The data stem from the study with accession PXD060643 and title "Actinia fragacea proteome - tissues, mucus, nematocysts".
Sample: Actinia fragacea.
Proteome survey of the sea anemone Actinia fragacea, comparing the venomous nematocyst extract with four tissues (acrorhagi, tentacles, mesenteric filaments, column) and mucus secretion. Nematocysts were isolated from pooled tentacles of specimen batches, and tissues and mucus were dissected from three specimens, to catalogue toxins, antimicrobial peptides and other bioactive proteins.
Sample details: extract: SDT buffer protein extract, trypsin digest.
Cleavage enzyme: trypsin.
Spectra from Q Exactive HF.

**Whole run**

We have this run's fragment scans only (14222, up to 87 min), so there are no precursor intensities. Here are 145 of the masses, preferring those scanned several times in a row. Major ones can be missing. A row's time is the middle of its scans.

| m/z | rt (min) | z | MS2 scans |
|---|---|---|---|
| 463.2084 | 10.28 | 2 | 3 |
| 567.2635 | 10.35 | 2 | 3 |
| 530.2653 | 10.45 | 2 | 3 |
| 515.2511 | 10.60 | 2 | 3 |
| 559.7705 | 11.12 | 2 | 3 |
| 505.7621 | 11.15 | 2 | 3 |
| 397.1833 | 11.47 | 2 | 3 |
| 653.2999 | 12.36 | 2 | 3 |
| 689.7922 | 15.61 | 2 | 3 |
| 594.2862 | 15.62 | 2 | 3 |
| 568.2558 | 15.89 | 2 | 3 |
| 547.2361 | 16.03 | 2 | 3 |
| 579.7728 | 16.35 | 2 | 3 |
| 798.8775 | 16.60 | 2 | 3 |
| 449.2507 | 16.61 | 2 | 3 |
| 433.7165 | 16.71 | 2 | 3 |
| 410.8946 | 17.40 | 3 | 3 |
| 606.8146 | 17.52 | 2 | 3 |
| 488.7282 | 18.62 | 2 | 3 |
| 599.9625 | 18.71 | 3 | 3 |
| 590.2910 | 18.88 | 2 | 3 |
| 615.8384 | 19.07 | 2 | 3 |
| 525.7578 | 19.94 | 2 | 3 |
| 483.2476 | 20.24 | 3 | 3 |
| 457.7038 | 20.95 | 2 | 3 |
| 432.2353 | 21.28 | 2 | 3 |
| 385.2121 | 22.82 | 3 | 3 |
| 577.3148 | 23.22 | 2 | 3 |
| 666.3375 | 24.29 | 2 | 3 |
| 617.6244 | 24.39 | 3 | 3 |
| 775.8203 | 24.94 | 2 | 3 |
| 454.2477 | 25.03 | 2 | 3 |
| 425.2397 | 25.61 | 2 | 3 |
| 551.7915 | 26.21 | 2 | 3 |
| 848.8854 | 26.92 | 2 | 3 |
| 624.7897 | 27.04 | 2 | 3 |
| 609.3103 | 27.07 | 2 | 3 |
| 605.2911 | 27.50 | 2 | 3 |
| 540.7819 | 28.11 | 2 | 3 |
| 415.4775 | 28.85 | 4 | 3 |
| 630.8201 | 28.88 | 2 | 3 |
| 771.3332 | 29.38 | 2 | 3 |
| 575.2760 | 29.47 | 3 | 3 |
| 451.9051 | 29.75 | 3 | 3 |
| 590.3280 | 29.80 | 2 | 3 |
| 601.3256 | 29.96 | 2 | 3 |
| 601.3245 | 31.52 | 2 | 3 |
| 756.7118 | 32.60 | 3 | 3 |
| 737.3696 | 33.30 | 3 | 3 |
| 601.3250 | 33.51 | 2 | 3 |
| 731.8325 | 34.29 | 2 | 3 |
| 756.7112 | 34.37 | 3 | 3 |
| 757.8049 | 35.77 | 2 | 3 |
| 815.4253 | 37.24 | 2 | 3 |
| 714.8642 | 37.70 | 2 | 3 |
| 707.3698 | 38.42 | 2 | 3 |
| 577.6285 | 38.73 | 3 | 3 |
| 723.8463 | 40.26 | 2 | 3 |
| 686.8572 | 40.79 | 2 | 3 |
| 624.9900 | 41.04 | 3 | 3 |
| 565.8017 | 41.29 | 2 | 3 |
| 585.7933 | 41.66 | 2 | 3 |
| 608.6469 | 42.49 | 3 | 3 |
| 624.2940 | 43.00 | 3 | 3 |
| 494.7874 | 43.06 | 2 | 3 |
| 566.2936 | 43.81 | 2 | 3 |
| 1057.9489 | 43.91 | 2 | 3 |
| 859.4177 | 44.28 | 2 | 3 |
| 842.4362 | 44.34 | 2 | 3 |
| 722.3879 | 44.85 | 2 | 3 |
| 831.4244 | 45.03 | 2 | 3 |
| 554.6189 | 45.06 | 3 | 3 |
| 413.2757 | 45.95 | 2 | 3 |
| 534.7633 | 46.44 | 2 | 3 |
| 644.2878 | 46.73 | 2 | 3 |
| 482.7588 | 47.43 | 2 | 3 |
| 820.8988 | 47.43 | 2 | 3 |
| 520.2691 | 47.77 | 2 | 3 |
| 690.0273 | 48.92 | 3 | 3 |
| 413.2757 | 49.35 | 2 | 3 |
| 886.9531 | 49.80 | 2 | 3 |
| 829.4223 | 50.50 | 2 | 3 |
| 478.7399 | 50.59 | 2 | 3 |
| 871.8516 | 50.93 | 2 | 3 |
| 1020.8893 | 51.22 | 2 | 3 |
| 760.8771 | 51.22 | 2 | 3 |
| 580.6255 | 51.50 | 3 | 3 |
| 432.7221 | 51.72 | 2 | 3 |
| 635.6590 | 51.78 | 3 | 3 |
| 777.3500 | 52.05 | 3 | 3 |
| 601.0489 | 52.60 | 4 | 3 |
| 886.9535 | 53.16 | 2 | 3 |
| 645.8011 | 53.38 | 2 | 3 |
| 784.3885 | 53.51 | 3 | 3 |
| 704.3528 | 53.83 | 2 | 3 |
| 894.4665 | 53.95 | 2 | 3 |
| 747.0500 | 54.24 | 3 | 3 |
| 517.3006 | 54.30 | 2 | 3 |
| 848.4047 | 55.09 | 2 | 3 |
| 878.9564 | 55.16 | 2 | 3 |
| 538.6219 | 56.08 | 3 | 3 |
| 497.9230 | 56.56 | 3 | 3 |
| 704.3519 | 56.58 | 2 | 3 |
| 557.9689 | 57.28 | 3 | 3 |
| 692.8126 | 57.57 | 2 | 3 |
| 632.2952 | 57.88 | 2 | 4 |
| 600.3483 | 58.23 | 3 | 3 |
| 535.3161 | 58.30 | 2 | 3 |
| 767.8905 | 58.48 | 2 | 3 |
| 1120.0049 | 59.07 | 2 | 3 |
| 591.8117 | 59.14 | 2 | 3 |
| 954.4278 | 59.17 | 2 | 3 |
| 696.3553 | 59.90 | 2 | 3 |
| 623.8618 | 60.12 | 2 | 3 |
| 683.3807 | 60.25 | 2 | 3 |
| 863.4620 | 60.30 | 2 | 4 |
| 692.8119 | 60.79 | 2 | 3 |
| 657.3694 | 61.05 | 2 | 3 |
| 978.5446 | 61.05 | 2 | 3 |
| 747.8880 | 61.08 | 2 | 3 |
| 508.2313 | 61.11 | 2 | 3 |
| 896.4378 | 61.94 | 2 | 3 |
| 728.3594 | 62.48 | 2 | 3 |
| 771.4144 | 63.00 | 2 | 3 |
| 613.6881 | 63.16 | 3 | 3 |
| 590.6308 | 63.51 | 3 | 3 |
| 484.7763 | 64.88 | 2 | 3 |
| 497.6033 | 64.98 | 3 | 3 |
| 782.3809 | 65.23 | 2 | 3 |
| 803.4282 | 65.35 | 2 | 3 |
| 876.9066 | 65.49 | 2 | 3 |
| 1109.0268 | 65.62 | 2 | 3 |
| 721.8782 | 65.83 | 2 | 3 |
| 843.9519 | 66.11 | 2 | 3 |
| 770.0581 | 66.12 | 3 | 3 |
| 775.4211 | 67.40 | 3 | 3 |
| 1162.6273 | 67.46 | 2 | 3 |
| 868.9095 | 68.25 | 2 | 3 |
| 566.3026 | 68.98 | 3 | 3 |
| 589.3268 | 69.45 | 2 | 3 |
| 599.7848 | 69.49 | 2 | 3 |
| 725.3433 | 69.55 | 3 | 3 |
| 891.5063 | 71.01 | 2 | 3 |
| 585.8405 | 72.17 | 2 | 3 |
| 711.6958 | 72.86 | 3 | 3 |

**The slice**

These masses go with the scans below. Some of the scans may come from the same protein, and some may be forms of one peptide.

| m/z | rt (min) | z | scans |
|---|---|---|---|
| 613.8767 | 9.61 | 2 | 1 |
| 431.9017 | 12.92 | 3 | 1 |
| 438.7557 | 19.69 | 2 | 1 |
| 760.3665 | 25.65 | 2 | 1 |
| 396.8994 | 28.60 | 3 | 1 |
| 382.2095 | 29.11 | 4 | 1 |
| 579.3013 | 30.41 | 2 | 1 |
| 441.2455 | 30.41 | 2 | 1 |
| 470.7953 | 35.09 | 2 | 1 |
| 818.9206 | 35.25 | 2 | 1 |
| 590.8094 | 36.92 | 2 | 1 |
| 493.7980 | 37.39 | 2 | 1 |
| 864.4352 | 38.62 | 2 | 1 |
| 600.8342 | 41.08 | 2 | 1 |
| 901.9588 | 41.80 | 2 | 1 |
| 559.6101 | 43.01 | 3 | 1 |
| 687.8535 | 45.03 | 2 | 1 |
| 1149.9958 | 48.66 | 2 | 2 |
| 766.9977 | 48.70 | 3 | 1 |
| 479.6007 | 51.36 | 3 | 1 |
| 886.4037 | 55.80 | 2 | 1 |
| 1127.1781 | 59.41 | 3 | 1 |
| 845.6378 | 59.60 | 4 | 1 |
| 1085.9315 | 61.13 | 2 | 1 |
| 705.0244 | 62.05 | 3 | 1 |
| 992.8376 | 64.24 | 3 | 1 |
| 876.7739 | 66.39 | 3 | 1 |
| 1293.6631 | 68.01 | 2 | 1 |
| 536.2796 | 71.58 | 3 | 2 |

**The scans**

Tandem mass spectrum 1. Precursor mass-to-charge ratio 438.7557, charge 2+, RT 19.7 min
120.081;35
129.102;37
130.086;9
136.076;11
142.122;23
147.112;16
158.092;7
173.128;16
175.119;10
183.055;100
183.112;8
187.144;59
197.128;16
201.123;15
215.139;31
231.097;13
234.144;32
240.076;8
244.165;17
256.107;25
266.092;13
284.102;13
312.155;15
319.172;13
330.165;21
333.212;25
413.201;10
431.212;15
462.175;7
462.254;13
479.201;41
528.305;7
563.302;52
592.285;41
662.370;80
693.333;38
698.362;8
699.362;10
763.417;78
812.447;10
Peptide candidates:
  ITVTEVSK (firm, 99%)
Peak identities:
| m/z | ion |
|---|---|
| 662.370 | y_6 |
| 763.417 | y_7 |
| 187.144 | a_2 |
| 563.302 | y_5 |
| 129.102 | y_1-18 |
| 234.144 | y_2 |
| 215.139 | b_2 |
| 333.212 | y_3 |
| 330.165 | VTE internal |
| 173.128 | TV-28 internal |
| 147.112 | y_1 |
| 197.128 | b_2-18 |
| 312.155 | VTE-18 internal |
| 201.123 | TV internal |
| 431.212 | TVTE internal |
| 462.254 | y_4 |
| 231.097 | TE internal |
| 130.086 | y_1-17 |
| 183.112 | TV-18 internal |

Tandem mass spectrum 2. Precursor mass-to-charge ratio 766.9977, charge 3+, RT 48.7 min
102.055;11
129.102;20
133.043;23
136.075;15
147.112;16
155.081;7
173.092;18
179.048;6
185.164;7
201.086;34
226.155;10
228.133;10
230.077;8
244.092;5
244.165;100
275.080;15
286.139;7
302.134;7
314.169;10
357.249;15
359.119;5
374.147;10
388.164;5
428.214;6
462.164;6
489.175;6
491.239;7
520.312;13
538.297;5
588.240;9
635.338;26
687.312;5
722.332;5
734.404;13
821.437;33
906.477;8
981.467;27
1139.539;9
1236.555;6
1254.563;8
Peptide candidates:
  AEINC[Carbamidomethyl]VDNEDGTC[Carbamidomethyl]SVDYLPK (firm, 99%)
Peak identities:
| m/z | ion |
|---|---|
| 244.165 | y_2 |
| 201.086 | b_2 |
| 821.437 | y_7 |
| 981.467 | y_8 |
| 635.338 | y_5 |
| 133.043 | immonium C(cam) |
| 129.102 | y_1-18 |
| 173.092 | a_2 |
| 147.112 | y_1 |
| 136.075 | immonium Y |
| 275.080 | NC[Carbamidomethyl] internal |
| 357.249 | y_3 |
| 734.404 | y_6 |
| 520.312 | y_4 |
| 102.055 | immonium E |
| 226.155 | y_2-18 |
| 374.147 | NC[Carbamidomethyl]V internal |
| 314.169 | b_3 |
| 228.133 | IN internal |
| 588.240 | b_5 |
| 1139.539 | y_10 |
| 1254.563 | y_11 |
| 230.077 | DN internal |
| 302.134 | SVD internal |
| 491.239 | y_8^2+ |
| 428.214 | b_4 |
| 1236.555 | y_11-18 |
| 489.175 | NC[Carbamidomethyl]VD internal |
| 462.164 | C[Carbamidomethyl]SVD internal |
| 244.092 | NE internal |
| 687.312 | b_6 |
| 388.164 | INC[Carbamidomethyl] internal |
| 359.119 | DNE internal |

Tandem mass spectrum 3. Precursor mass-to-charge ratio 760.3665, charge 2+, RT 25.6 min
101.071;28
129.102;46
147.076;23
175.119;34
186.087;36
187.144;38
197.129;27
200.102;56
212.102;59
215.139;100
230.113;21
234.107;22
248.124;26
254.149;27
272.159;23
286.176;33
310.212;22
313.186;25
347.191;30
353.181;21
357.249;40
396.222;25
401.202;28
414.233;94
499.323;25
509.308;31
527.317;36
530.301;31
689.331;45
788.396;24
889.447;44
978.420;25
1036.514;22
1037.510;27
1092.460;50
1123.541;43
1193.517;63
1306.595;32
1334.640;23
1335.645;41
Peptide candidates:
  GQPNSFTVNASNAGR (firm, 99%)
Peak identities:
| m/z | ion |
|---|---|
| 689.331 | y_7 |
| 889.447 | y_9 |
| 1123.541 | y_11 |
| 186.087 | b_2 |
| 175.119 | y_1 |
| 101.071 | immonium Q |
| 1037.510 | y_10 isotope |
| 788.396 | y_8 |
| 1334.640 | y_13 |
| 1036.514 | y_10 |

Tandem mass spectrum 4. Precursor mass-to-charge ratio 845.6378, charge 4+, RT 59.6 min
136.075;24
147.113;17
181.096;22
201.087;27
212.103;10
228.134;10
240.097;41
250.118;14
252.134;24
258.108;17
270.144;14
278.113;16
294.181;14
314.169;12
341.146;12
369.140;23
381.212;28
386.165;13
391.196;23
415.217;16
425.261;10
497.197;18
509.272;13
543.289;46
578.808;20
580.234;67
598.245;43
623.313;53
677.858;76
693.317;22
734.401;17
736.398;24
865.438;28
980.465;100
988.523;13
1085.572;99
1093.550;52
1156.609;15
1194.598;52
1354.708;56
Peptide candidates:
  AEITC[Carbamidomethyl]QDNGDGSC[Carbamidomethyl]NINYLPTAPGEYTIHIR (good, 90%)
Peak identities:
| m/z | ion |
|---|---|
| 1085.572 | y_9 |
| 677.858 | y_12^2+ |
| 1354.708 | y_12 |
| 543.289 | y_9^2+ |
| 201.087 | b_2 |
| 136.075 | immonium Y |
| 252.134 | PTA-18 internal |
| 391.196 | INY internal |
| 578.808 | y_10^2+ |
| 734.401 | y_13^2+ |
| 415.217 | b_4 |
| 1156.609 | y_10 |
| 270.144 | PTA internal |
| 988.523 | y_8 |
| 314.169 | b_3 |
| 425.261 | y_3 |

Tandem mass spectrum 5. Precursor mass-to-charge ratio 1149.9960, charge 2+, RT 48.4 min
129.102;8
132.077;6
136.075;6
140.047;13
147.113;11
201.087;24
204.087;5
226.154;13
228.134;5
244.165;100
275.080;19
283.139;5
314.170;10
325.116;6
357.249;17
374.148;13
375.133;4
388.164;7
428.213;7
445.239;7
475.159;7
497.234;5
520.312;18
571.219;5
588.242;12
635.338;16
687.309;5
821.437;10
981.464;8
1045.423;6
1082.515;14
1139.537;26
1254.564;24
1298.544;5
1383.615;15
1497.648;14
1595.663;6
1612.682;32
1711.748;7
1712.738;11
Same neutral mass as scan 2, at another charge and at about the same time. The peaks in common include that scan's y_2, y_3, y_4, y_5, y_7, y_8, y_10 and y_11.
Peptide candidates:
  AEINC[Carbamidomethyl]VDNEDGTC[Carbamidomethyl]SVDYLPK (firm, 99%)
Peak identities:
| m/z | ion |
|---|---|
| 244.165 | y_2 |
| 1612.682 | y_14 |
| 1139.537 | y_10 |
| 1254.564 | y_11 |
| 201.087 | b_2 |
| 275.080 | NC[Carbamidomethyl] internal |
| 520.312 | y_4 |
| 357.249 | y_3 |
| 635.338 | y_5 |
| 1383.615 | y_12 |
| 1082.515 | y_9 |
| 1497.648 | y_13 |
| 374.148 | NC[Carbamidomethyl]V internal |
| 226.154 | y_2-18 |
| 588.242 | b_5 |
| 1712.738 | y_15 isotope |
| 147.113 | y_1 |
| 314.170 | b_3 |
| 821.437 | y_7 |
| 981.464 | y_8 |
| 129.102 | y_1-18 |
| 1711.748 | y_15 |
| 428.213 | b_4 |
| 388.164 | INC[Carbamidomethyl] internal |
| 136.075 | immonium Y |
| 1595.663 | y_14-17 |
| 1045.423 | b_9 |
| 228.134 | IN internal |
| 687.309 | b_6 |
| 571.219 | b_5-17 |
| 375.133 | C[Carbamidomethyl]VD internal |

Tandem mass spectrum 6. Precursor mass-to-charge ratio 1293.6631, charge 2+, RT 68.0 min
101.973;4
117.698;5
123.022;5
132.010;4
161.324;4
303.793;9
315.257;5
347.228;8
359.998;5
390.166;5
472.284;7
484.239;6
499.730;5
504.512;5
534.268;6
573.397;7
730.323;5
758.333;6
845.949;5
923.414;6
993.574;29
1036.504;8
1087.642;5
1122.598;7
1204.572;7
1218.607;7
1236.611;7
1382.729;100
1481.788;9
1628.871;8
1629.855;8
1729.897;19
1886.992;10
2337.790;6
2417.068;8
Peptide candidates:
  VNDDGSLGVTFVPYEPGEHLISIK (good, 90%)
Peak identities:
| m/z | ion |
|---|---|
| 1382.729 | y_12 |
| 993.574 | y_9 |
| 1729.897 | y_15 |
| 1481.788 | y_13 |
| 1628.871 | y_14 |
| 347.228 | y_3 |
| 1122.598 | y_10 |
| 573.397 | y_5 |
| 1204.572 | b_12 |
| 534.268 | PGEHL internal |
| 758.333 | b_8 |
| 390.166 | PYE internal |

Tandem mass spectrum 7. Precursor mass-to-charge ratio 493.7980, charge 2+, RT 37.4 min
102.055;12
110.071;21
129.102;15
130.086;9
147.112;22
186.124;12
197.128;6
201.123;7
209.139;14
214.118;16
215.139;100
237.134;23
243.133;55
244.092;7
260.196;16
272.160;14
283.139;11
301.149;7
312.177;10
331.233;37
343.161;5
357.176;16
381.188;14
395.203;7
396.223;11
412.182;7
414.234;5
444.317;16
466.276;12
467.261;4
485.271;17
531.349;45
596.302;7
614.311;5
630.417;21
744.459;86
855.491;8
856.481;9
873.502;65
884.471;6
Peptide candidates:
  IENVSIALK (firm, 99%)
Peak identities:
| m/z | ion |
|---|---|
| 215.139 | a_2 |
| 744.459 | y_7 |
| 873.502 | y_8 |
| 243.133 | b_2 |
| 531.349 | y_5 |
| 331.233 | y_3 |
| 147.112 | y_1 |
| 630.417 | y_6 |
| 214.118 | NV internal |
| 260.196 | y_2 |
| 357.176 | b_3 |
| 444.317 | y_4 |
| 129.102 | y_1-18 |
| 272.160 | SIA internal |
| 186.124 | NV-28 internal |
| 102.055 | immonium E |
| 283.139 | NVS-18 internal |
| 856.481 | y_8-17 |
| 130.086 | y_1-17 |
| 855.491 | y_8-18 |
| 301.149 | NVS internal |
| 244.092 | EN internal |
| 201.123 | SI internal |
| 343.161 | ENV internal |
| 414.234 | NVSI internal |

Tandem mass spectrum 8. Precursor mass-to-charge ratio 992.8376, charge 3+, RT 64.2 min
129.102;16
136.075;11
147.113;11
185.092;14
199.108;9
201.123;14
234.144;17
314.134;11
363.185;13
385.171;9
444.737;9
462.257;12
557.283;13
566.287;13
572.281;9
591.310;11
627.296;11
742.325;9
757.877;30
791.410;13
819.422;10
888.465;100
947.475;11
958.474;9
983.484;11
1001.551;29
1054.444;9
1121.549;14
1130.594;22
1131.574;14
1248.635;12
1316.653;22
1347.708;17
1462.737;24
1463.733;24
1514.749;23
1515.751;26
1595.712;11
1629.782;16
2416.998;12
Peptide candidates:
  GYKIEDLQTTVVDPTGEELPSEIVESK (firm, 99%)
Peak identities:
| m/z | ion |
|---|---|
| 888.465 | y_8 |
| 757.877 | y_14^2+ |
| 1001.551 | y_9 |
| 1515.751 | y_14 isotope |
| 1463.733 | b_13 isotope |
| 1462.737 | b_13 |
| 1514.749 | y_14 |
| 1316.653 | y_12 |
| 1130.594 | y_10 |
| 1347.708 | b_12 |
| 234.144 | y_2 |
| 129.102 | y_1-18 |
| 1629.782 | y_15 |
| 185.092 | PS internal |
| 1131.574 | b_10-18 |
| 201.123 | TV internal |
| 557.283 | y_10-17^2+ |
| 363.185 | y_3 |
| 791.410 | y_7 |
| 566.287 | b_10-18^2+ |
| 462.257 | y_4 |
| 1248.635 | b_11 |
| 591.310 | b_5 |
| 136.075 | immonium Y |
| 627.296 | PTGEEL internal |
| 947.475 | b_8 |
| 147.113 | y_1 |
| 314.134 | DPT internal |
| 819.422 | b_7 |
| 444.737 | y_8^2+ |
| 199.108 | PT internal |
| 385.171 | PTGE internal |

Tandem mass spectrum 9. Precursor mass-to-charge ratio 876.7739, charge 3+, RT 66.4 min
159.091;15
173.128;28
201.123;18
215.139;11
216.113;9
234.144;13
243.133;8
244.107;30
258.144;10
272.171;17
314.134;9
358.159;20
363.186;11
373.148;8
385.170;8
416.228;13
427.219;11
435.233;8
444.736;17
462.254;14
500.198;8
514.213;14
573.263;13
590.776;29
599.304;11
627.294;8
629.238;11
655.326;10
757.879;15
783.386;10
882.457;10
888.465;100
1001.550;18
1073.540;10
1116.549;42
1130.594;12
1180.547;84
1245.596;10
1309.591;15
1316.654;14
Relative to scan 8, this peptide measures about 348.19 Da lighter. Shared peaks include that scan's y_3, y_4, y_8, y_8^2+, y_9, y_10, y_12 and y_14^2+.
Peptide candidates:
  IEDLQTTVVDPTGEELPSEIVESK (good, 90%)
Peak identities:
| m/z | ion |
|---|---|
| 888.465 | y_8 |
| 358.159 | b_3 |
| 1001.550 | y_9 |
| 444.736 | y_8^2+ |
| 757.879 | y_14^2+ |
| 1316.654 | y_12 |
| 514.213 | PTGEE internal |
| 462.254 | y_4 |
| 234.144 | y_2 |
| 1130.594 | y_10 |
| 363.186 | y_3 |
| 215.139 | a_2 |
| 599.304 | b_5 |
| 427.219 | ELPS internal |
| 882.457 | b_8-18 |
| 655.326 | PSEIVE internal |
| 783.386 | b_7-18 |
| 314.134 | DPT internal |
| 385.170 | PTGE internal |
| 243.133 | b_2 |
| 627.294 | PTGEEL internal |

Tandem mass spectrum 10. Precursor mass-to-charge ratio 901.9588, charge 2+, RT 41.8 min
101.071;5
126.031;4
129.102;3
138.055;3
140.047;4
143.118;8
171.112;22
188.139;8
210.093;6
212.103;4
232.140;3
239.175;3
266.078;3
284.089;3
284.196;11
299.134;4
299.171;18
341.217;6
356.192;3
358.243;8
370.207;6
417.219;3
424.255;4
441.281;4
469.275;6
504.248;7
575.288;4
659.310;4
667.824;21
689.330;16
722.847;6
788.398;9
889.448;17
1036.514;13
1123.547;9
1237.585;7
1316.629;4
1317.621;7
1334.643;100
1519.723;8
Against scan 3, this peptide measures about 283.18 Da heavier. The peaks in common include that scan's y_7, y_8, y_9, y_10, y_11 and y_13. Moved by the same mass: scan 3's b_2 to 469.275 (b_5 here).
Peptide candidates:
  AVLGQPNSFTVNASNAGR (firm, 99%)
Peak identities:
| m/z | ion |
|---|---|
| 1334.643 | y_13 |
| 171.112 | b_2 |
| 667.824 | y_13^2+ |
| 299.171 | LGQ internal |
| 889.448 | y_9 |
| 689.330 | y_7 |
| 1036.514 | y_10 |
| 284.196 | b_3 |
| 1123.547 | y_11 |
| 788.398 | y_8 |
| 1519.723 | y_15 |
| 143.118 | a_2 |
| 1317.621 | y_13-17 |
| 504.248 | y_5 |
| 1237.585 | y_12 |
| 469.275 | b_5 |
| 722.847 | y_14-18^2+ |
| 341.217 | b_4 |
| 101.071 | immonium Q |
| 212.103 | PN internal |
| 659.310 | y_13-17^2+ |
| 575.288 | y_6 |
| 299.134 | PNS internal |
| 441.281 | a_5 |
| 1316.629 | y_13-18 |
| 232.140 | y_2 |
| 417.219 | y_4 |

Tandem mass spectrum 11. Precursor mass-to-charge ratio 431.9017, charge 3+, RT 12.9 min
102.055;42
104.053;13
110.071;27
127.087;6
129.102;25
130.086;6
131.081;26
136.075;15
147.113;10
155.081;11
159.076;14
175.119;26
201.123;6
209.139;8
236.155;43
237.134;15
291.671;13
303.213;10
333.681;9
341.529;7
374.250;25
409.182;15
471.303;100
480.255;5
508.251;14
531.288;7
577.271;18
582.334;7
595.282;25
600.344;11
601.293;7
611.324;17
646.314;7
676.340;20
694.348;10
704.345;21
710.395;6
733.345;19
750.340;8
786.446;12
Peptide candidates:
  GDVHVSVEPAKR (firm, 99%)
Peak identities:
| m/z | ion |
|---|---|
| 471.303 | y_4 |
| 236.155 | y_4^2+ |
| 102.055 | immonium E |
| 110.071 | immonium H |
| 175.119 | y_1 |
| 374.250 | y_3 |
| 595.282 | b_6 |
| 676.340 | b_7-18 |
| 577.271 | b_6-18 |
| 409.182 | b_4 |
| 237.134 | VH internal |
| 508.251 | b_5 |
| 291.671 | y_5-18^2+ |
| 786.446 | y_7 |
| 600.344 | y_5 |
| 303.213 | y_2 |
| 694.348 | b_7 |
| 209.139 | VH-28 internal |
| 582.334 | y_5-18 |
| 341.529 | y_9^3+ |
| 480.255 | a_5 |

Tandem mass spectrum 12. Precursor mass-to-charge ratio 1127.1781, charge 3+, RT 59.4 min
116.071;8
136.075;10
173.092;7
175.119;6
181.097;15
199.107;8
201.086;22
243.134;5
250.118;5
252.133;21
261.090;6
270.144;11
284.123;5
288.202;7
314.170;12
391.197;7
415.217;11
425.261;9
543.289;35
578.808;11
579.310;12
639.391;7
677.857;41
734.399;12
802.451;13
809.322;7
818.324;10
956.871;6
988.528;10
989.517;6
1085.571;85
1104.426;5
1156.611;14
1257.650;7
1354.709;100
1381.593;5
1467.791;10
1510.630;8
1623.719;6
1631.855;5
The same neutral mass as scan 4, at another charge and at about the same time. The peaks in common include that scan's y_8, y_9, y_9^2+, y_10, y_10^2+, y_12, y_12^2+ and y_13^2+.
Peptide candidates:
  AEITC[Carbamidomethyl]QDNGDGSC[Carbamidomethyl]NINYLPTAPGEYTIHIR (firm, 99%)
Peak identities:
| m/z | ion |
|---|---|
| 1354.709 | y_12 |
| 1085.571 | y_9 |
| 677.857 | y_12^2+ |
| 543.289 | y_9^2+ |
| 201.086 | b_2 |
| 252.133 | PTA-18 internal |
| 181.097 | PT-18 internal |
| 1156.611 | y_10 |
| 802.451 | y_6 |
| 579.310 | y_10^2+ isotope |
| 314.170 | b_3 |
| 734.399 | y_13^2+ |
| 415.217 | b_4 |
| 578.808 | y_10^2+ |
| 270.144 | PTA internal |
| 136.075 | immonium Y |
| 1467.791 | y_13 |
| 988.528 | y_8 |
| 425.261 | y_3 |
| 199.107 | PT internal |
| 391.197 | INY internal |
| 288.202 | y_2 |
| 1257.650 | y_11 |
| 639.391 | y_5 |
| 173.092 | a_2 |
| 175.119 | y_1 |
| 243.134 | EI internal |
| 1104.426 | b_10 |
| 284.123 | PGE internal |

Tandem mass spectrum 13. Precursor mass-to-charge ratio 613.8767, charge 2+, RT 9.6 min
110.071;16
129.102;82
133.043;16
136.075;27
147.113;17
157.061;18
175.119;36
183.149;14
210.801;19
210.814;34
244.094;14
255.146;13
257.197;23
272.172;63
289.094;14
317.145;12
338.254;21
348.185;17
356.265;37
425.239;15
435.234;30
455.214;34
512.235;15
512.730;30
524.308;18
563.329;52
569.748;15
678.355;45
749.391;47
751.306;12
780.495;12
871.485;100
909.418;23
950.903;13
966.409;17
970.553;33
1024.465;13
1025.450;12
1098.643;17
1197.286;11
Peptide candidates:
  KKVPVEVVSNK (firm, 99%)
Peak identities:
| m/z | ion |
|---|---|
| 871.485 | y_8 |
| 129.102 | y_1-18 |
| 356.265 | b_3 |
| 970.553 | y_9 |
| 257.197 | b_2 |
| 338.254 | b_3-18 |
| 524.308 | PVEVV internal |
| 147.113 | y_1 |
| 348.185 | y_3 |
| 1098.643 | y_10 |
| 425.239 | VPVE internal |
| 780.495 | b_7 |

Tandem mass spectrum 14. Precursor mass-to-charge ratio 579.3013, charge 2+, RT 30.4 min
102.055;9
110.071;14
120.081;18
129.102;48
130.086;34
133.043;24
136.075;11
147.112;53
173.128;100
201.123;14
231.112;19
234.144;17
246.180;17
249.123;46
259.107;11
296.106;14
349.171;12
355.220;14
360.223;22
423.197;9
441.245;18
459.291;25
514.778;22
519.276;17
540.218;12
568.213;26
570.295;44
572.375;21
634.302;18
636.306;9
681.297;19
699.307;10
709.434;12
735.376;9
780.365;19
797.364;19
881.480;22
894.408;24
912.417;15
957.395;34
Peptide candidates:
  EFGDHLVNVK (firm, 99%)
Peak identities:
| m/z | ion |
|---|---|
| 147.112 | y_1 |
| 129.102 | y_1-18 |
| 249.123 | a_2 |
| 570.295 | p-18^2+ |
| 130.086 | y_1-17 |
| 568.213 | b_5-18 |
| 459.291 | y_4 |
| 894.408 | b_8-18 |
| 360.223 | y_3 |
| 514.778 | y_9^2+ |
| 881.480 | y_8 |
| 572.375 | y_5 |
| 780.365 | b_7-18 |
| 681.297 | b_6-18 |
| 120.081 | immonium F |
| 441.245 | y_8^2+ |
| 246.180 | y_2 |
| 912.417 | b_8 |
| 355.220 | y_6^2+ |
| 110.071 | immonium H |
| 709.434 | y_6 |
| 259.107 | b_2-18 |
| 699.307 | b_6 |
| 102.055 | a_1 |
| 423.197 | GDHL internal |

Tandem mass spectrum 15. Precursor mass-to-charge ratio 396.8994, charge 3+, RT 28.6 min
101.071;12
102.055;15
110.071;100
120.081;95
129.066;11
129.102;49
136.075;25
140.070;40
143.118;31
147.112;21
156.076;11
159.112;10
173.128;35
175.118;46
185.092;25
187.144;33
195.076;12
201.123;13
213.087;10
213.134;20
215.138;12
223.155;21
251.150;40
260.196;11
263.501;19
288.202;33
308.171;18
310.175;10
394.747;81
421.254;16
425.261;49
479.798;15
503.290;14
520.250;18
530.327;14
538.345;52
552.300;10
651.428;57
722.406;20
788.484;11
Peptide candidates:
  ETGIHLIHIR (firm, 99%)
Peak identities:
| m/z | ion |
|---|---|
| 110.071 | immonium H |
| 394.747 | y_6^2+ |
| 651.428 | y_5 |
| 538.345 | y_4 |
| 425.261 | y_3 |
| 175.118 | y_1 |
| 251.150 | IH internal |
| 288.202 | y_2 |
| 223.155 | IH-28 internal |
| 213.134 | y_3^2+ |
| 520.250 | b_5-18 |
| 308.171 | GIH internal |
| 421.254 | GIHL internal |
| 479.798 | y_8^2+ |
| 102.055 | a_1 |
| 530.327 | y_9^2+ |
| 788.484 | y_6 |
| 213.087 | b_2-18 |

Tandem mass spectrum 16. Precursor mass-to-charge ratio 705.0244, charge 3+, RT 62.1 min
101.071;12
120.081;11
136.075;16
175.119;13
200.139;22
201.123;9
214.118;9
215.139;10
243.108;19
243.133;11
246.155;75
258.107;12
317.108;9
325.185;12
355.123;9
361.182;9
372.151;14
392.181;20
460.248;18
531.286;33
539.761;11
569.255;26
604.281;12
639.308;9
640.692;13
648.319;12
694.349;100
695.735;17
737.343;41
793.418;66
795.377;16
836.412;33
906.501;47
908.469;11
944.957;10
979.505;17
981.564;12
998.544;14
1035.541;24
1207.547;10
Peptide candidates:
  NPIDEPAVNQELVYAVDAR (firm, 99%)
Peak identities:
| m/z | ion |
|---|---|
| 694.349 | y_6 |
| 246.155 | y_2 |
| 793.418 | y_7 |
| 906.501 | y_8 |
| 737.343 | b_7 |
| 531.286 | y_5 |
| 836.412 | b_8 |
| 569.255 | b_5 |
| 1035.541 | y_9 |
| 243.108 | NQ internal |
| 460.248 | y_4 |
| 136.075 | immonium Y |
| 372.151 | NQE internal |
| 175.119 | y_1 |
| 325.185 | b_3 |
| 258.107 | QE internal |
| 101.071 | immonium Q |
| 243.133 | EL internal |
| 215.139 | EL-28 internal |
| 1207.547 | b_11 |
| 361.182 | y_3 |
| 214.118 | VN internal |
| 639.308 | PAVNQE internal |

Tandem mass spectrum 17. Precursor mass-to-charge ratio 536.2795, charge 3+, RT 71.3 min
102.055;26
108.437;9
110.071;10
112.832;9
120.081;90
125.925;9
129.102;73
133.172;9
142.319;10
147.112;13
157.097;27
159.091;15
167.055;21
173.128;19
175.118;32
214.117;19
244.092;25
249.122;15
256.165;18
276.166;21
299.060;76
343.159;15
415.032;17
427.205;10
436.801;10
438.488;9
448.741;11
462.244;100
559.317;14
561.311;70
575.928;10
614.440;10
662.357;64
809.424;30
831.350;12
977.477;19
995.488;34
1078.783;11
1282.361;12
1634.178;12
Peptide candidates:
  GVVNELGEFTVWTR (firm, 99%)
Peak identities:
| m/z | ion |
|---|---|
| 462.244 | y_3 |
| 120.081 | immonium F |
| 129.102 | a_2 |
| 561.311 | y_4 |
| 662.357 | y_5 |
| 995.488 | y_8 |
| 175.118 | y_1 |
| 809.424 | y_6 |
| 157.097 | b_2 |
| 102.055 | immonium E |
| 244.092 | NE internal |
| 276.166 | y_2 |
| 214.117 | VN internal |
| 977.477 | y_8-18 |
| 256.165 | b_3 |
| 343.159 | VNE internal |
| 159.091 | immonium W |
| 249.122 | FT internal |

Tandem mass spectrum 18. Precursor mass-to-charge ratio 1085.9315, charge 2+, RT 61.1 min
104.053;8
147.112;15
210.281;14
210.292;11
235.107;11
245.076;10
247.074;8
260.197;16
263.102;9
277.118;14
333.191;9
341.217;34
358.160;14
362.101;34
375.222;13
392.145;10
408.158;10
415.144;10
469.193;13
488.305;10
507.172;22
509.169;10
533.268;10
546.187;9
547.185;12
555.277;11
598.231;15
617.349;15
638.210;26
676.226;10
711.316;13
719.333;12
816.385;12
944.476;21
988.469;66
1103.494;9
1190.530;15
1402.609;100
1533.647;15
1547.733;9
Peptide candidates:
  MDDFEMPDSDPTAADAEWK (firm, 99%)
Peak identities:
| m/z | ion |
|---|---|
| 1402.609 | y_13 |
| 988.469 | y_9 |
| 362.101 | b_3 |
| 638.210 | b_5 |
| 507.172 | DDFE internal |
| 147.112 | y_1 |
| 1533.647 | y_14 |
| 1190.530 | y_11 |
| 277.118 | FE internal |
| 719.333 | y_6 |
| 235.107 | DF-28 internal |
| 533.268 | y_4 |
| 392.145 | DFE internal |
| 408.158 | FEM internal |
| 415.144 | PDSD internal |
| 509.169 | b_4 |
| 263.102 | DF internal |
| 333.191 | y_2 |
| 1103.494 | y_10 |
| 104.053 | immonium M |
| 247.074 | b_2 |

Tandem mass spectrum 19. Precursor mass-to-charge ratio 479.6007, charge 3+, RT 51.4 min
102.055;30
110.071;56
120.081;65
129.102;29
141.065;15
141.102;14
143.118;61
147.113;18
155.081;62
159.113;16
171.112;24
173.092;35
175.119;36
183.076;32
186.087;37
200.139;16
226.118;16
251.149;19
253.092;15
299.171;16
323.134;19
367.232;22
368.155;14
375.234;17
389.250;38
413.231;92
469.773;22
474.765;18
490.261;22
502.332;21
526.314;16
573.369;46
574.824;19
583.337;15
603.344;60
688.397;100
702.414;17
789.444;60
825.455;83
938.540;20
Peptide candidates:
  EAANLLHDALTIR (firm, 99%)
Peak identities:
| m/z | ion |
|---|---|
| 688.397 | y_6 |
| 413.231 | y_7^2+ |
| 825.455 | y_7 |
| 110.071 | immonium H |
| 573.369 | y_5 |
| 389.250 | y_3 |
| 186.087 | AN internal |
| 175.119 | y_1 |
| 173.092 | a_2 |
| 183.076 | b_2-18 |
| 102.055 | a_1 |
| 469.773 | y_8^2+ |
| 502.332 | y_4 |
| 938.540 | y_8 |
| 574.824 | y_10-17^2+ |
| 251.149 | LH internal |
| 299.171 | ANL internal |
| 526.314 | y_9^2+ |
| 253.092 | HD internal |
| 583.337 | y_10^2+ |
| 368.155 | b_4-18 |

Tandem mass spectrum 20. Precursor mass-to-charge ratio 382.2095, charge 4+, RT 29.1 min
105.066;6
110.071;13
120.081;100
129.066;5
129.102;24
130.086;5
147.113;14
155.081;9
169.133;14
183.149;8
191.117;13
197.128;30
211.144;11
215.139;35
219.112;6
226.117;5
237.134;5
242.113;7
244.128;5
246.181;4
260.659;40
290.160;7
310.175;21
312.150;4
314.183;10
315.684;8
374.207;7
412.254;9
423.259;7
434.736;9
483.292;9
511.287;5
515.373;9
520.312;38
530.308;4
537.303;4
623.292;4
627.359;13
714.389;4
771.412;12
Peptide candidates:
  FADKPVPGSPFHVK (firm, 99%)
Peak identities:
| m/z | ion |
|---|---|
| 120.081 | immonium F |
| 129.102 | y_1-18 |
| 147.113 | y_1 |
| 627.359 | y_5 |
| 110.071 | immonium H |
| 191.117 | a_2 |
| 771.412 | y_7 |
| 314.183 | y_5^2+ |
| 434.736 | y_8^2+ |
| 242.113 | PGS internal |
| 290.160 | y_8^3+ |
| 219.112 | b_2 |
| 130.086 | y_1-17 |
| 530.308 | y_4 |
| 714.389 | y_6 |
| 246.181 | y_2 |
| 623.292 | PGSPFH internal |

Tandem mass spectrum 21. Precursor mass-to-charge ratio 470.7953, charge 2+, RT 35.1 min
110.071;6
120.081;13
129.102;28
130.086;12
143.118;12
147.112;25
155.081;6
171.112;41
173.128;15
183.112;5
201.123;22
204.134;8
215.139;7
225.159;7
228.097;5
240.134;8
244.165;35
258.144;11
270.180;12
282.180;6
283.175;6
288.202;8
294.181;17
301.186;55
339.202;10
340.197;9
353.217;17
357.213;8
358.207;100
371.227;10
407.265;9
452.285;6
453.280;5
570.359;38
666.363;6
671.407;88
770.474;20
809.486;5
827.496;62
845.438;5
Peptide candidates:
  LGVTVIGPGK (firm, 99%)
Peak identities:
| m/z | ion |
|---|---|
| 358.207 | y_4 |
| 671.407 | y_7 |
| 827.496 | y_9 |
| 301.186 | y_3 |
| 171.112 | b_2 |
| 570.359 | y_6 |
| 129.102 | y_1-18 |
| 147.112 | y_1 |
| 201.123 | VT internal |
| 770.474 | y_8 |
| 353.217 | b_4-18 |
| 173.128 | VT-28 internal |
| 270.180 | b_3 |
| 130.086 | y_1-17 |
| 143.118 | a_2 |
| 258.144 | GVT internal |
| 371.227 | b_4 |
| 340.197 | y_4-18 |
| 357.213 | GVTV internal |
| 204.134 | y_2 |
| 240.134 | GVT-18 internal |
| 452.285 | b_5-18 |
| 155.081 | GP internal |
| 283.175 | y_3-18 |
| 809.486 | y_9-18 |
| 183.112 | VT-18 internal |

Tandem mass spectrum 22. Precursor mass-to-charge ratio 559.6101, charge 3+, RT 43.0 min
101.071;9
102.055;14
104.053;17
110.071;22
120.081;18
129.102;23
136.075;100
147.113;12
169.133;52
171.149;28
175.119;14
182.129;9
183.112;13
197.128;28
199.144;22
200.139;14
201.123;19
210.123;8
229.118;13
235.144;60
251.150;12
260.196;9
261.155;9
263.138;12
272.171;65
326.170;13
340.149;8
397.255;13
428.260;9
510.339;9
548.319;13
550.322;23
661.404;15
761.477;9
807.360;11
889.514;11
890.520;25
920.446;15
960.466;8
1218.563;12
Peptide candidates:
  YVPVEEGDYDIHIK (firm, 98%)
Peak identities:
| m/z | ion |
|---|---|
| 136.075 | immonium Y |
| 235.144 | a_2 |
| 129.102 | y_1-18 |
| 110.071 | immonium H |
| 102.055 | immonium E |
| 326.170 | PVE internal |
| 397.255 | y_3 |
| 1218.563 | y_10 |
| 147.113 | y_1 |
| 263.138 | b_2 |
| 510.339 | y_4 |
| 260.196 | y_2 |

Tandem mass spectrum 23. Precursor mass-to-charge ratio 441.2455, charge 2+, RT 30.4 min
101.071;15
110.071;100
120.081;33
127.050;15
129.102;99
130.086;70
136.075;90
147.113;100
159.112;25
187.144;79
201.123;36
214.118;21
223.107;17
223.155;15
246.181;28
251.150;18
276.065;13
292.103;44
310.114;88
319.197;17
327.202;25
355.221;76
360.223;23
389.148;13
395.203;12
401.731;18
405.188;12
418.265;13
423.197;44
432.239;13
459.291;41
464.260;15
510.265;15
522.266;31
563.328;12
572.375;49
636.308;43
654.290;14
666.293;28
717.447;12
Relative to scan 14, this peptide measures about 276.11 Da lighter. Recurring here: scan 14's y_1, y_2, y_3, y_4, y_5 and y_6^2+. Moved by the same mass: that scan's b_6 to 423.197 (b_4 here), b_8 to 636.308 (b_6 here).
Peptide candidates:
  GDHLVNVK (firm, 99%)
Peak identities:
| m/z | ion |
|---|---|
| 110.071 | immonium H |
| 147.113 | y_1 |
| 129.102 | y_1-18 |
| 310.114 | b_3 |
| 355.221 | y_6^2+ |
| 130.086 | y_1-17 |
| 572.375 | y_5 |
| 292.103 | b_3-18 |
| 423.197 | b_4 |
| 636.308 | b_6 |
| 459.291 | y_4 |
| 522.266 | b_5 |
| 246.181 | y_2 |
| 327.202 | LVN internal |
| 360.223 | y_3 |
| 214.118 | VN internal |
| 251.150 | HL internal |
| 464.260 | HLVN internal |
| 223.155 | HL-28 internal |
| 432.239 | p-18^2+ |
| 395.203 | a_4 |
| 405.188 | b_4-18 |

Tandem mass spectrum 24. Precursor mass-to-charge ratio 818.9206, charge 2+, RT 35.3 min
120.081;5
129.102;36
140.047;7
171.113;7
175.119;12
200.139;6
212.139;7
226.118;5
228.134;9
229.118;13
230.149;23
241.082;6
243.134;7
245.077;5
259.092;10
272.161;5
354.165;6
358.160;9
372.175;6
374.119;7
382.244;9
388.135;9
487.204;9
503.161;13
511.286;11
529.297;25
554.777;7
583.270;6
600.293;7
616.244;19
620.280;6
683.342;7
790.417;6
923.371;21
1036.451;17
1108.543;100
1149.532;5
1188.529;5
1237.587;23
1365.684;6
Peptide candidates:
  GLTKEPC[Carbamidomethyl]EFTVVTR (good, 90%)
Peak identities:
| m/z | ion |
|---|---|
| 1108.543 | y_9 |
| 529.297 | b_5 |
| 230.149 | TK internal |
| 1237.587 | y_10 |
| 175.119 | y_1 |
| 511.286 | b_5-18 |
| 382.244 | b_4-18 |
| 171.113 | b_2 |
| 683.342 | y_11^2+ |
| 212.139 | TK-18 internal |
| 554.777 | y_9^2+ |
| 790.417 | y_13^2+ |
| 1365.684 | y_11 |
| 272.161 | b_3 |
| 120.081 | immonium F |

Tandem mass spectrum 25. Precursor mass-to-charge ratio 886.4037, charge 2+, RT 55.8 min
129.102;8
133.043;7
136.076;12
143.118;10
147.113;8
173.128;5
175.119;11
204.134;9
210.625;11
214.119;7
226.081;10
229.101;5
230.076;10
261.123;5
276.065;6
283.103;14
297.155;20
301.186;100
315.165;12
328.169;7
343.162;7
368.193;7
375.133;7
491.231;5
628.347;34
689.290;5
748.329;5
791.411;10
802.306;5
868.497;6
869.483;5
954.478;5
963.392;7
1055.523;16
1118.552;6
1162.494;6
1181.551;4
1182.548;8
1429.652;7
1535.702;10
Peptide candidates:
  GDGIC[Carbamidomethyl]DVTYYPMVPGK (firm, 99%)
Peak identities:
| m/z | ion |
|---|---|
| 301.186 | y_3 |
| 628.347 | y_6 |
| 1055.523 | y_9 |
| 136.076 | immonium Y |
| 315.165 | a_4 |
| 791.411 | y_7 |
| 230.076 | b_3 |
| 204.134 | y_2 |
| 147.113 | y_1 |
| 129.102 | y_1-18 |
| 328.169 | PMV internal |
| 1429.652 | y_12 |
| 375.133 | C[Carbamidomethyl]DV internal |
| 133.043 | immonium C(cam) |
| 963.392 | b_9-18 |
| 343.162 | b_4 |
| 276.065 | C[Carbamidomethyl]D internal |
| 954.478 | y_8 |
| 261.123 | YP internal |
| 491.231 | YPMV internal |
| 229.101 | PM internal |

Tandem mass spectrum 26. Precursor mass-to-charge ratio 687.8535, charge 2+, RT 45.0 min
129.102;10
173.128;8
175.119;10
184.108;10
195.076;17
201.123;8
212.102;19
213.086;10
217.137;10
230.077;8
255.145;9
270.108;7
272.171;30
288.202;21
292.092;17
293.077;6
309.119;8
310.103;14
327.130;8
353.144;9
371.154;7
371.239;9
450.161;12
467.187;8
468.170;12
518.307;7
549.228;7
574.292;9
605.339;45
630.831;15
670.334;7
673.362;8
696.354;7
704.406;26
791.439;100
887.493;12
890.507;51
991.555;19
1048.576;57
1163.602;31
Peptide candidates:
  NPDGTVSVSFVPR (firm, 99%)
Peak identities:
| m/z | ion |
|---|---|
| 791.439 | y_7 |
| 1048.576 | y_10 |
| 890.507 | y_8 |
| 605.339 | y_5 |
| 1163.602 | y_11 |
| 272.171 | y_2 |
| 704.406 | y_6 |
| 212.102 | b_2 |
| 991.555 | y_9 |
| 195.076 | b_2-17 |
| 630.831 | y_12^2+ |
| 310.103 | b_3-17 |
| 468.170 | b_5-17 |
| 184.108 | a_2 |
| 175.119 | y_1 |
| 213.086 | PD internal |
| 255.145 | y_2-17 |
| 371.239 | y_3 |
| 467.187 | b_5-18 |
| 201.123 | TV internal |
| 309.119 | b_3-18 |
| 173.128 | TV-28 internal |
| 327.130 | b_3 |
| 518.307 | y_4 |
| 371.154 | PDGT internal |
| 270.108 | PDG internal |

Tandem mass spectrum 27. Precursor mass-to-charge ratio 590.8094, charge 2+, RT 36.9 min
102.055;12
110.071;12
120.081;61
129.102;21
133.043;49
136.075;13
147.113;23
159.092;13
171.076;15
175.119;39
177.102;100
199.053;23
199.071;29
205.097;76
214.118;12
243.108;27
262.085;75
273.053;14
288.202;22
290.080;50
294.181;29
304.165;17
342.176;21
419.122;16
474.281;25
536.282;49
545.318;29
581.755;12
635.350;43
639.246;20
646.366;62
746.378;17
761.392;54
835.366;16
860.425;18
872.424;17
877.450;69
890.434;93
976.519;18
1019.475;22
Peptide candidates:
  GFVNQVNQFK (firm, 99%)
Peak identities:
| m/z | ion |
|---|---|
| 177.102 | a_2 |
| 205.097 | b_2 |
| 877.450 | y_7 |
| 120.081 | immonium F |
| 536.282 | y_4 |
| 635.350 | y_5 |
| 294.181 | y_2 |
| 147.113 | y_1 |
| 342.176 | VNQ internal |
| 129.102 | y_1-18 |
| 976.519 | y_8 |
| 860.425 | y_7-17 |
| 746.378 | y_6-17 |
| 304.165 | b_3 |

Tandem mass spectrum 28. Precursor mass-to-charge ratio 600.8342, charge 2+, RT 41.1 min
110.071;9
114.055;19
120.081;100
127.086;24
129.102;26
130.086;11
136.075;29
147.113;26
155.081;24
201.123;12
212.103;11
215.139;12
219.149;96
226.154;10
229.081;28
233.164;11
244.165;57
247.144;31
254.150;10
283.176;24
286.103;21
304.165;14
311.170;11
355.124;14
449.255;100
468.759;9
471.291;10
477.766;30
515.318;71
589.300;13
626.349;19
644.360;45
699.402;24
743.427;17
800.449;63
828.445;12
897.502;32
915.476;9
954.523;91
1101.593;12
Peptide candidates:
  VFGPGVEPTGLK (firm, 99%)
Peak identities:
| m/z | ion |
|---|---|
| 449.255 | y_9^2+ |
| 120.081 | immonium F |
| 219.149 | a_2 |
| 954.523 | y_10 |
| 515.318 | y_5 |
| 800.449 | y_8 |
| 644.360 | y_6 |
| 897.502 | y_9 |
| 247.144 | b_2 |
| 477.766 | y_10^2+ |
| 147.113 | y_1 |
| 129.102 | y_1-18 |
| 127.086 | GP-28 internal |
| 155.081 | GP internal |
| 626.349 | y_6-18 |
| 743.427 | y_7 |
| 304.165 | b_3 |
| 1101.593 | y_11 |
| 130.086 | y_1-17 |
| 212.103 | GPG internal |
| 311.170 | GPGV internal |
| 254.150 | PGV internal |
| 468.759 | y_10-18^2+ |

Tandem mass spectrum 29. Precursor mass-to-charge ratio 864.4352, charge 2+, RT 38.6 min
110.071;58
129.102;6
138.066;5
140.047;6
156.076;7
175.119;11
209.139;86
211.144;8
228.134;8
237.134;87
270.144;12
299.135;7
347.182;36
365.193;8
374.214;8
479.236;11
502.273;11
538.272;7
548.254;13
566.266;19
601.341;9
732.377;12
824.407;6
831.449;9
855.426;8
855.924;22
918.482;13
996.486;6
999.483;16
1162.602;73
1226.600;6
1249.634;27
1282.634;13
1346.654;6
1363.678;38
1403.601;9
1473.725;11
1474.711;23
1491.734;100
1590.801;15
Peptide candidates:
  HVQNSPFSVMVQAQR (firm, 99%)
Peak identities:
| m/z | ion |
|---|---|
| 1491.734 | y_13 |
| 237.134 | b_2 |
| 209.139 | a_2 |
| 1162.602 | y_10 |
| 110.071 | immonium H |
| 1363.678 | y_12 |
| 347.182 | b_3-18 |
| 1249.634 | y_11 |
| 1474.711 | y_13-17 |
| 855.924 | p-17^2+ |
| 566.266 | b_5 |
| 1590.801 | y_14 |
| 918.482 | y_8 |
| 548.254 | b_5-18 |
| 732.377 | y_6 |
| 175.119 | y_1 |
| 1473.725 | y_13-18 |
| 502.273 | y_4 |
| 479.236 | b_4 |
| 601.341 | y_5 |
| 831.449 | y_7 |
| 365.193 | b_3 |
| 374.214 | y_3 |
| 228.134 | VQ internal |
| 855.426 | p-18^2+ |
| 299.135 | NSP internal |
| 538.272 | a_5 |
| 1346.654 | y_12-17 |
| 996.486 | b_9 |
| 1226.600 | b_11 |

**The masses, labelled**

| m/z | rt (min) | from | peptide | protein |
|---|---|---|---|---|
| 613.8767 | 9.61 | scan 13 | KKVPVEVVSNK | Filamin-A-like (A0A6P8IWE9) |
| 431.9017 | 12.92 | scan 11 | GDVHVSVEPAKR | Filamin-A-like (A0A6P8IWE9) |
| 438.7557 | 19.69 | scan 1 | ITVTEVSK | Filamin-A-like (A0A6P8IWE9) |
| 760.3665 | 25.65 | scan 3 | GQPNSFTVNASNAGR | Filamin-A-like (A0A6P8IWE9) |
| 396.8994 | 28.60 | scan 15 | ETGIHLIHIR | Filamin-A-like (A0A6P8IWE9) |
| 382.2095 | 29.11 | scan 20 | FADKPVPGSPFHVK | Filamin-A-like (A0A6P8IWE9) |
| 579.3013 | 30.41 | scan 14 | EFGDHLVNVK | Filamin-A-like (A0A6P8IWE9) |
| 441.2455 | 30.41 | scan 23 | GDHLVNVK | Filamin-A-like (A0A6P8IWE9) |
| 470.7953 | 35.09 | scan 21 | LGVTVIGPGK | Filamin-A-like (A0A6P8IWE9) |
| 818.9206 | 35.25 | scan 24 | GLTKEPC[Carbamidomethyl]EFTVVTR | Filamin-A-like (A0A6P8IWE9) |
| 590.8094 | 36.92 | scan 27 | GFVNQVNQFK | Filamin-A-like (A0A6P8IWE9) |
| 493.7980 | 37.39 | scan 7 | IENVSIALK | Filamin-A-like (A0A6P8IWE9) |
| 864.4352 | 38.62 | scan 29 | HVQNSPFSVMVQAQR | Filamin-A-like (A0A6P8IWE9) |
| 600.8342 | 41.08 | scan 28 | VFGPGVEPTGLK | Filamin-A-like (A0A6P8IWE9) |
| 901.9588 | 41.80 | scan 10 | AVLGQPNSFTVNASNAGR | Filamin-A-like (A0A6P8IWE9) |
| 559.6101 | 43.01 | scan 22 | YVPVEEGDYDIHIK | Filamin-A-like (A0A6P8IWE9) |
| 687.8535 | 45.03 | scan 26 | NPDGTVSVSFVPR | Filamin-A-like (A0A6P8IWE9) |
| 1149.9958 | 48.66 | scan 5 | AEINC[Carbamidomethyl]VDNEDGTC[Carbamidomethyl]SVDYLPK | Filamin-A-like (A0A6P8IWE9) |
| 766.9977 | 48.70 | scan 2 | AEINC[Carbamidomethyl]VDNEDGTC[Carbamidomethyl]SVDYLPK | Filamin-A-like (A0A6P8IWE9) |
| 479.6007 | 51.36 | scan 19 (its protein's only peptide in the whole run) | EAANLLHDALTIR | Kinesin light chain (A0A6P8HYQ7) (rests on one peptide) |
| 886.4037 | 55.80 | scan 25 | GDGIC[Carbamidomethyl]DVTYYPMVPGK | Filamin-A-like (A0A6P8IWE9) |
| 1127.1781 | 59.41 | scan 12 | AEITC[Carbamidomethyl]QDNGDGSC[Carbamidomethyl]NINYLPTAPGEYTIHIR | Filamin-A-like (A0A6P8IWE9) |
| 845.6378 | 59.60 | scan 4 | AEITC[Carbamidomethyl]QDNGDGSC[Carbamidomethyl]NINYLPTAPGEYTIHIR | Filamin-A-like (A0A6P8IWE9) |
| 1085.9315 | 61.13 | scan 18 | MDDFEMPDSDPTAADAEWK | Filamin-A-like (A0A6P8IWE9) |
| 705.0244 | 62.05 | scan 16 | NPIDEPAVNQELVYAVDAR | Filamin-A-like (A0A6P8IWE9) |
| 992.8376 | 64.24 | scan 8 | GYKIEDLQTTVVDPTGEELPSEIVESK | Filamin-A-like (A0A6P8IWE9) |
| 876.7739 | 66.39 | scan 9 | IEDLQTTVVDPTGEELPSEIVESK | Filamin-A-like (A0A6P8IWE9) |
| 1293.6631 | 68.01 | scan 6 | VNDDGSLGVTFVPYEPGEHLISIK | Filamin-A-like (A0A6P8IWE9) |
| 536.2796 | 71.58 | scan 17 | GVVNELGEFTVWTR | Filamin-A-like (A0A6P8IWE9) |

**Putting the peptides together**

- Scans 1, 2, 3, 4, 5, 6, 7, 8, 9, 10, 11, 12, 13, 14, 15, 16, 17, 18, 20, 21, 22, 23, 24, 25, 26, 27, 28 and 29: 26 peptides of Filamin-A-like (LOC116305872, A0A6P8IWE9, Actinia tenebrosa). These scans cover residues 6-24, 85-93, 301-310, 469-480, 611-626, 762-771, 971-982, 990-997, 1192-1205, 1465-1475, 1497-1510, 1526-1544, 1629-1642, 1757-1780, 1785-1799, 1846-1858, 1948-1957, 2378-2397, 2472-2498, 2555-2568, 2585-2614, 2701-2710 and 2847-2864 of its 2923 residues.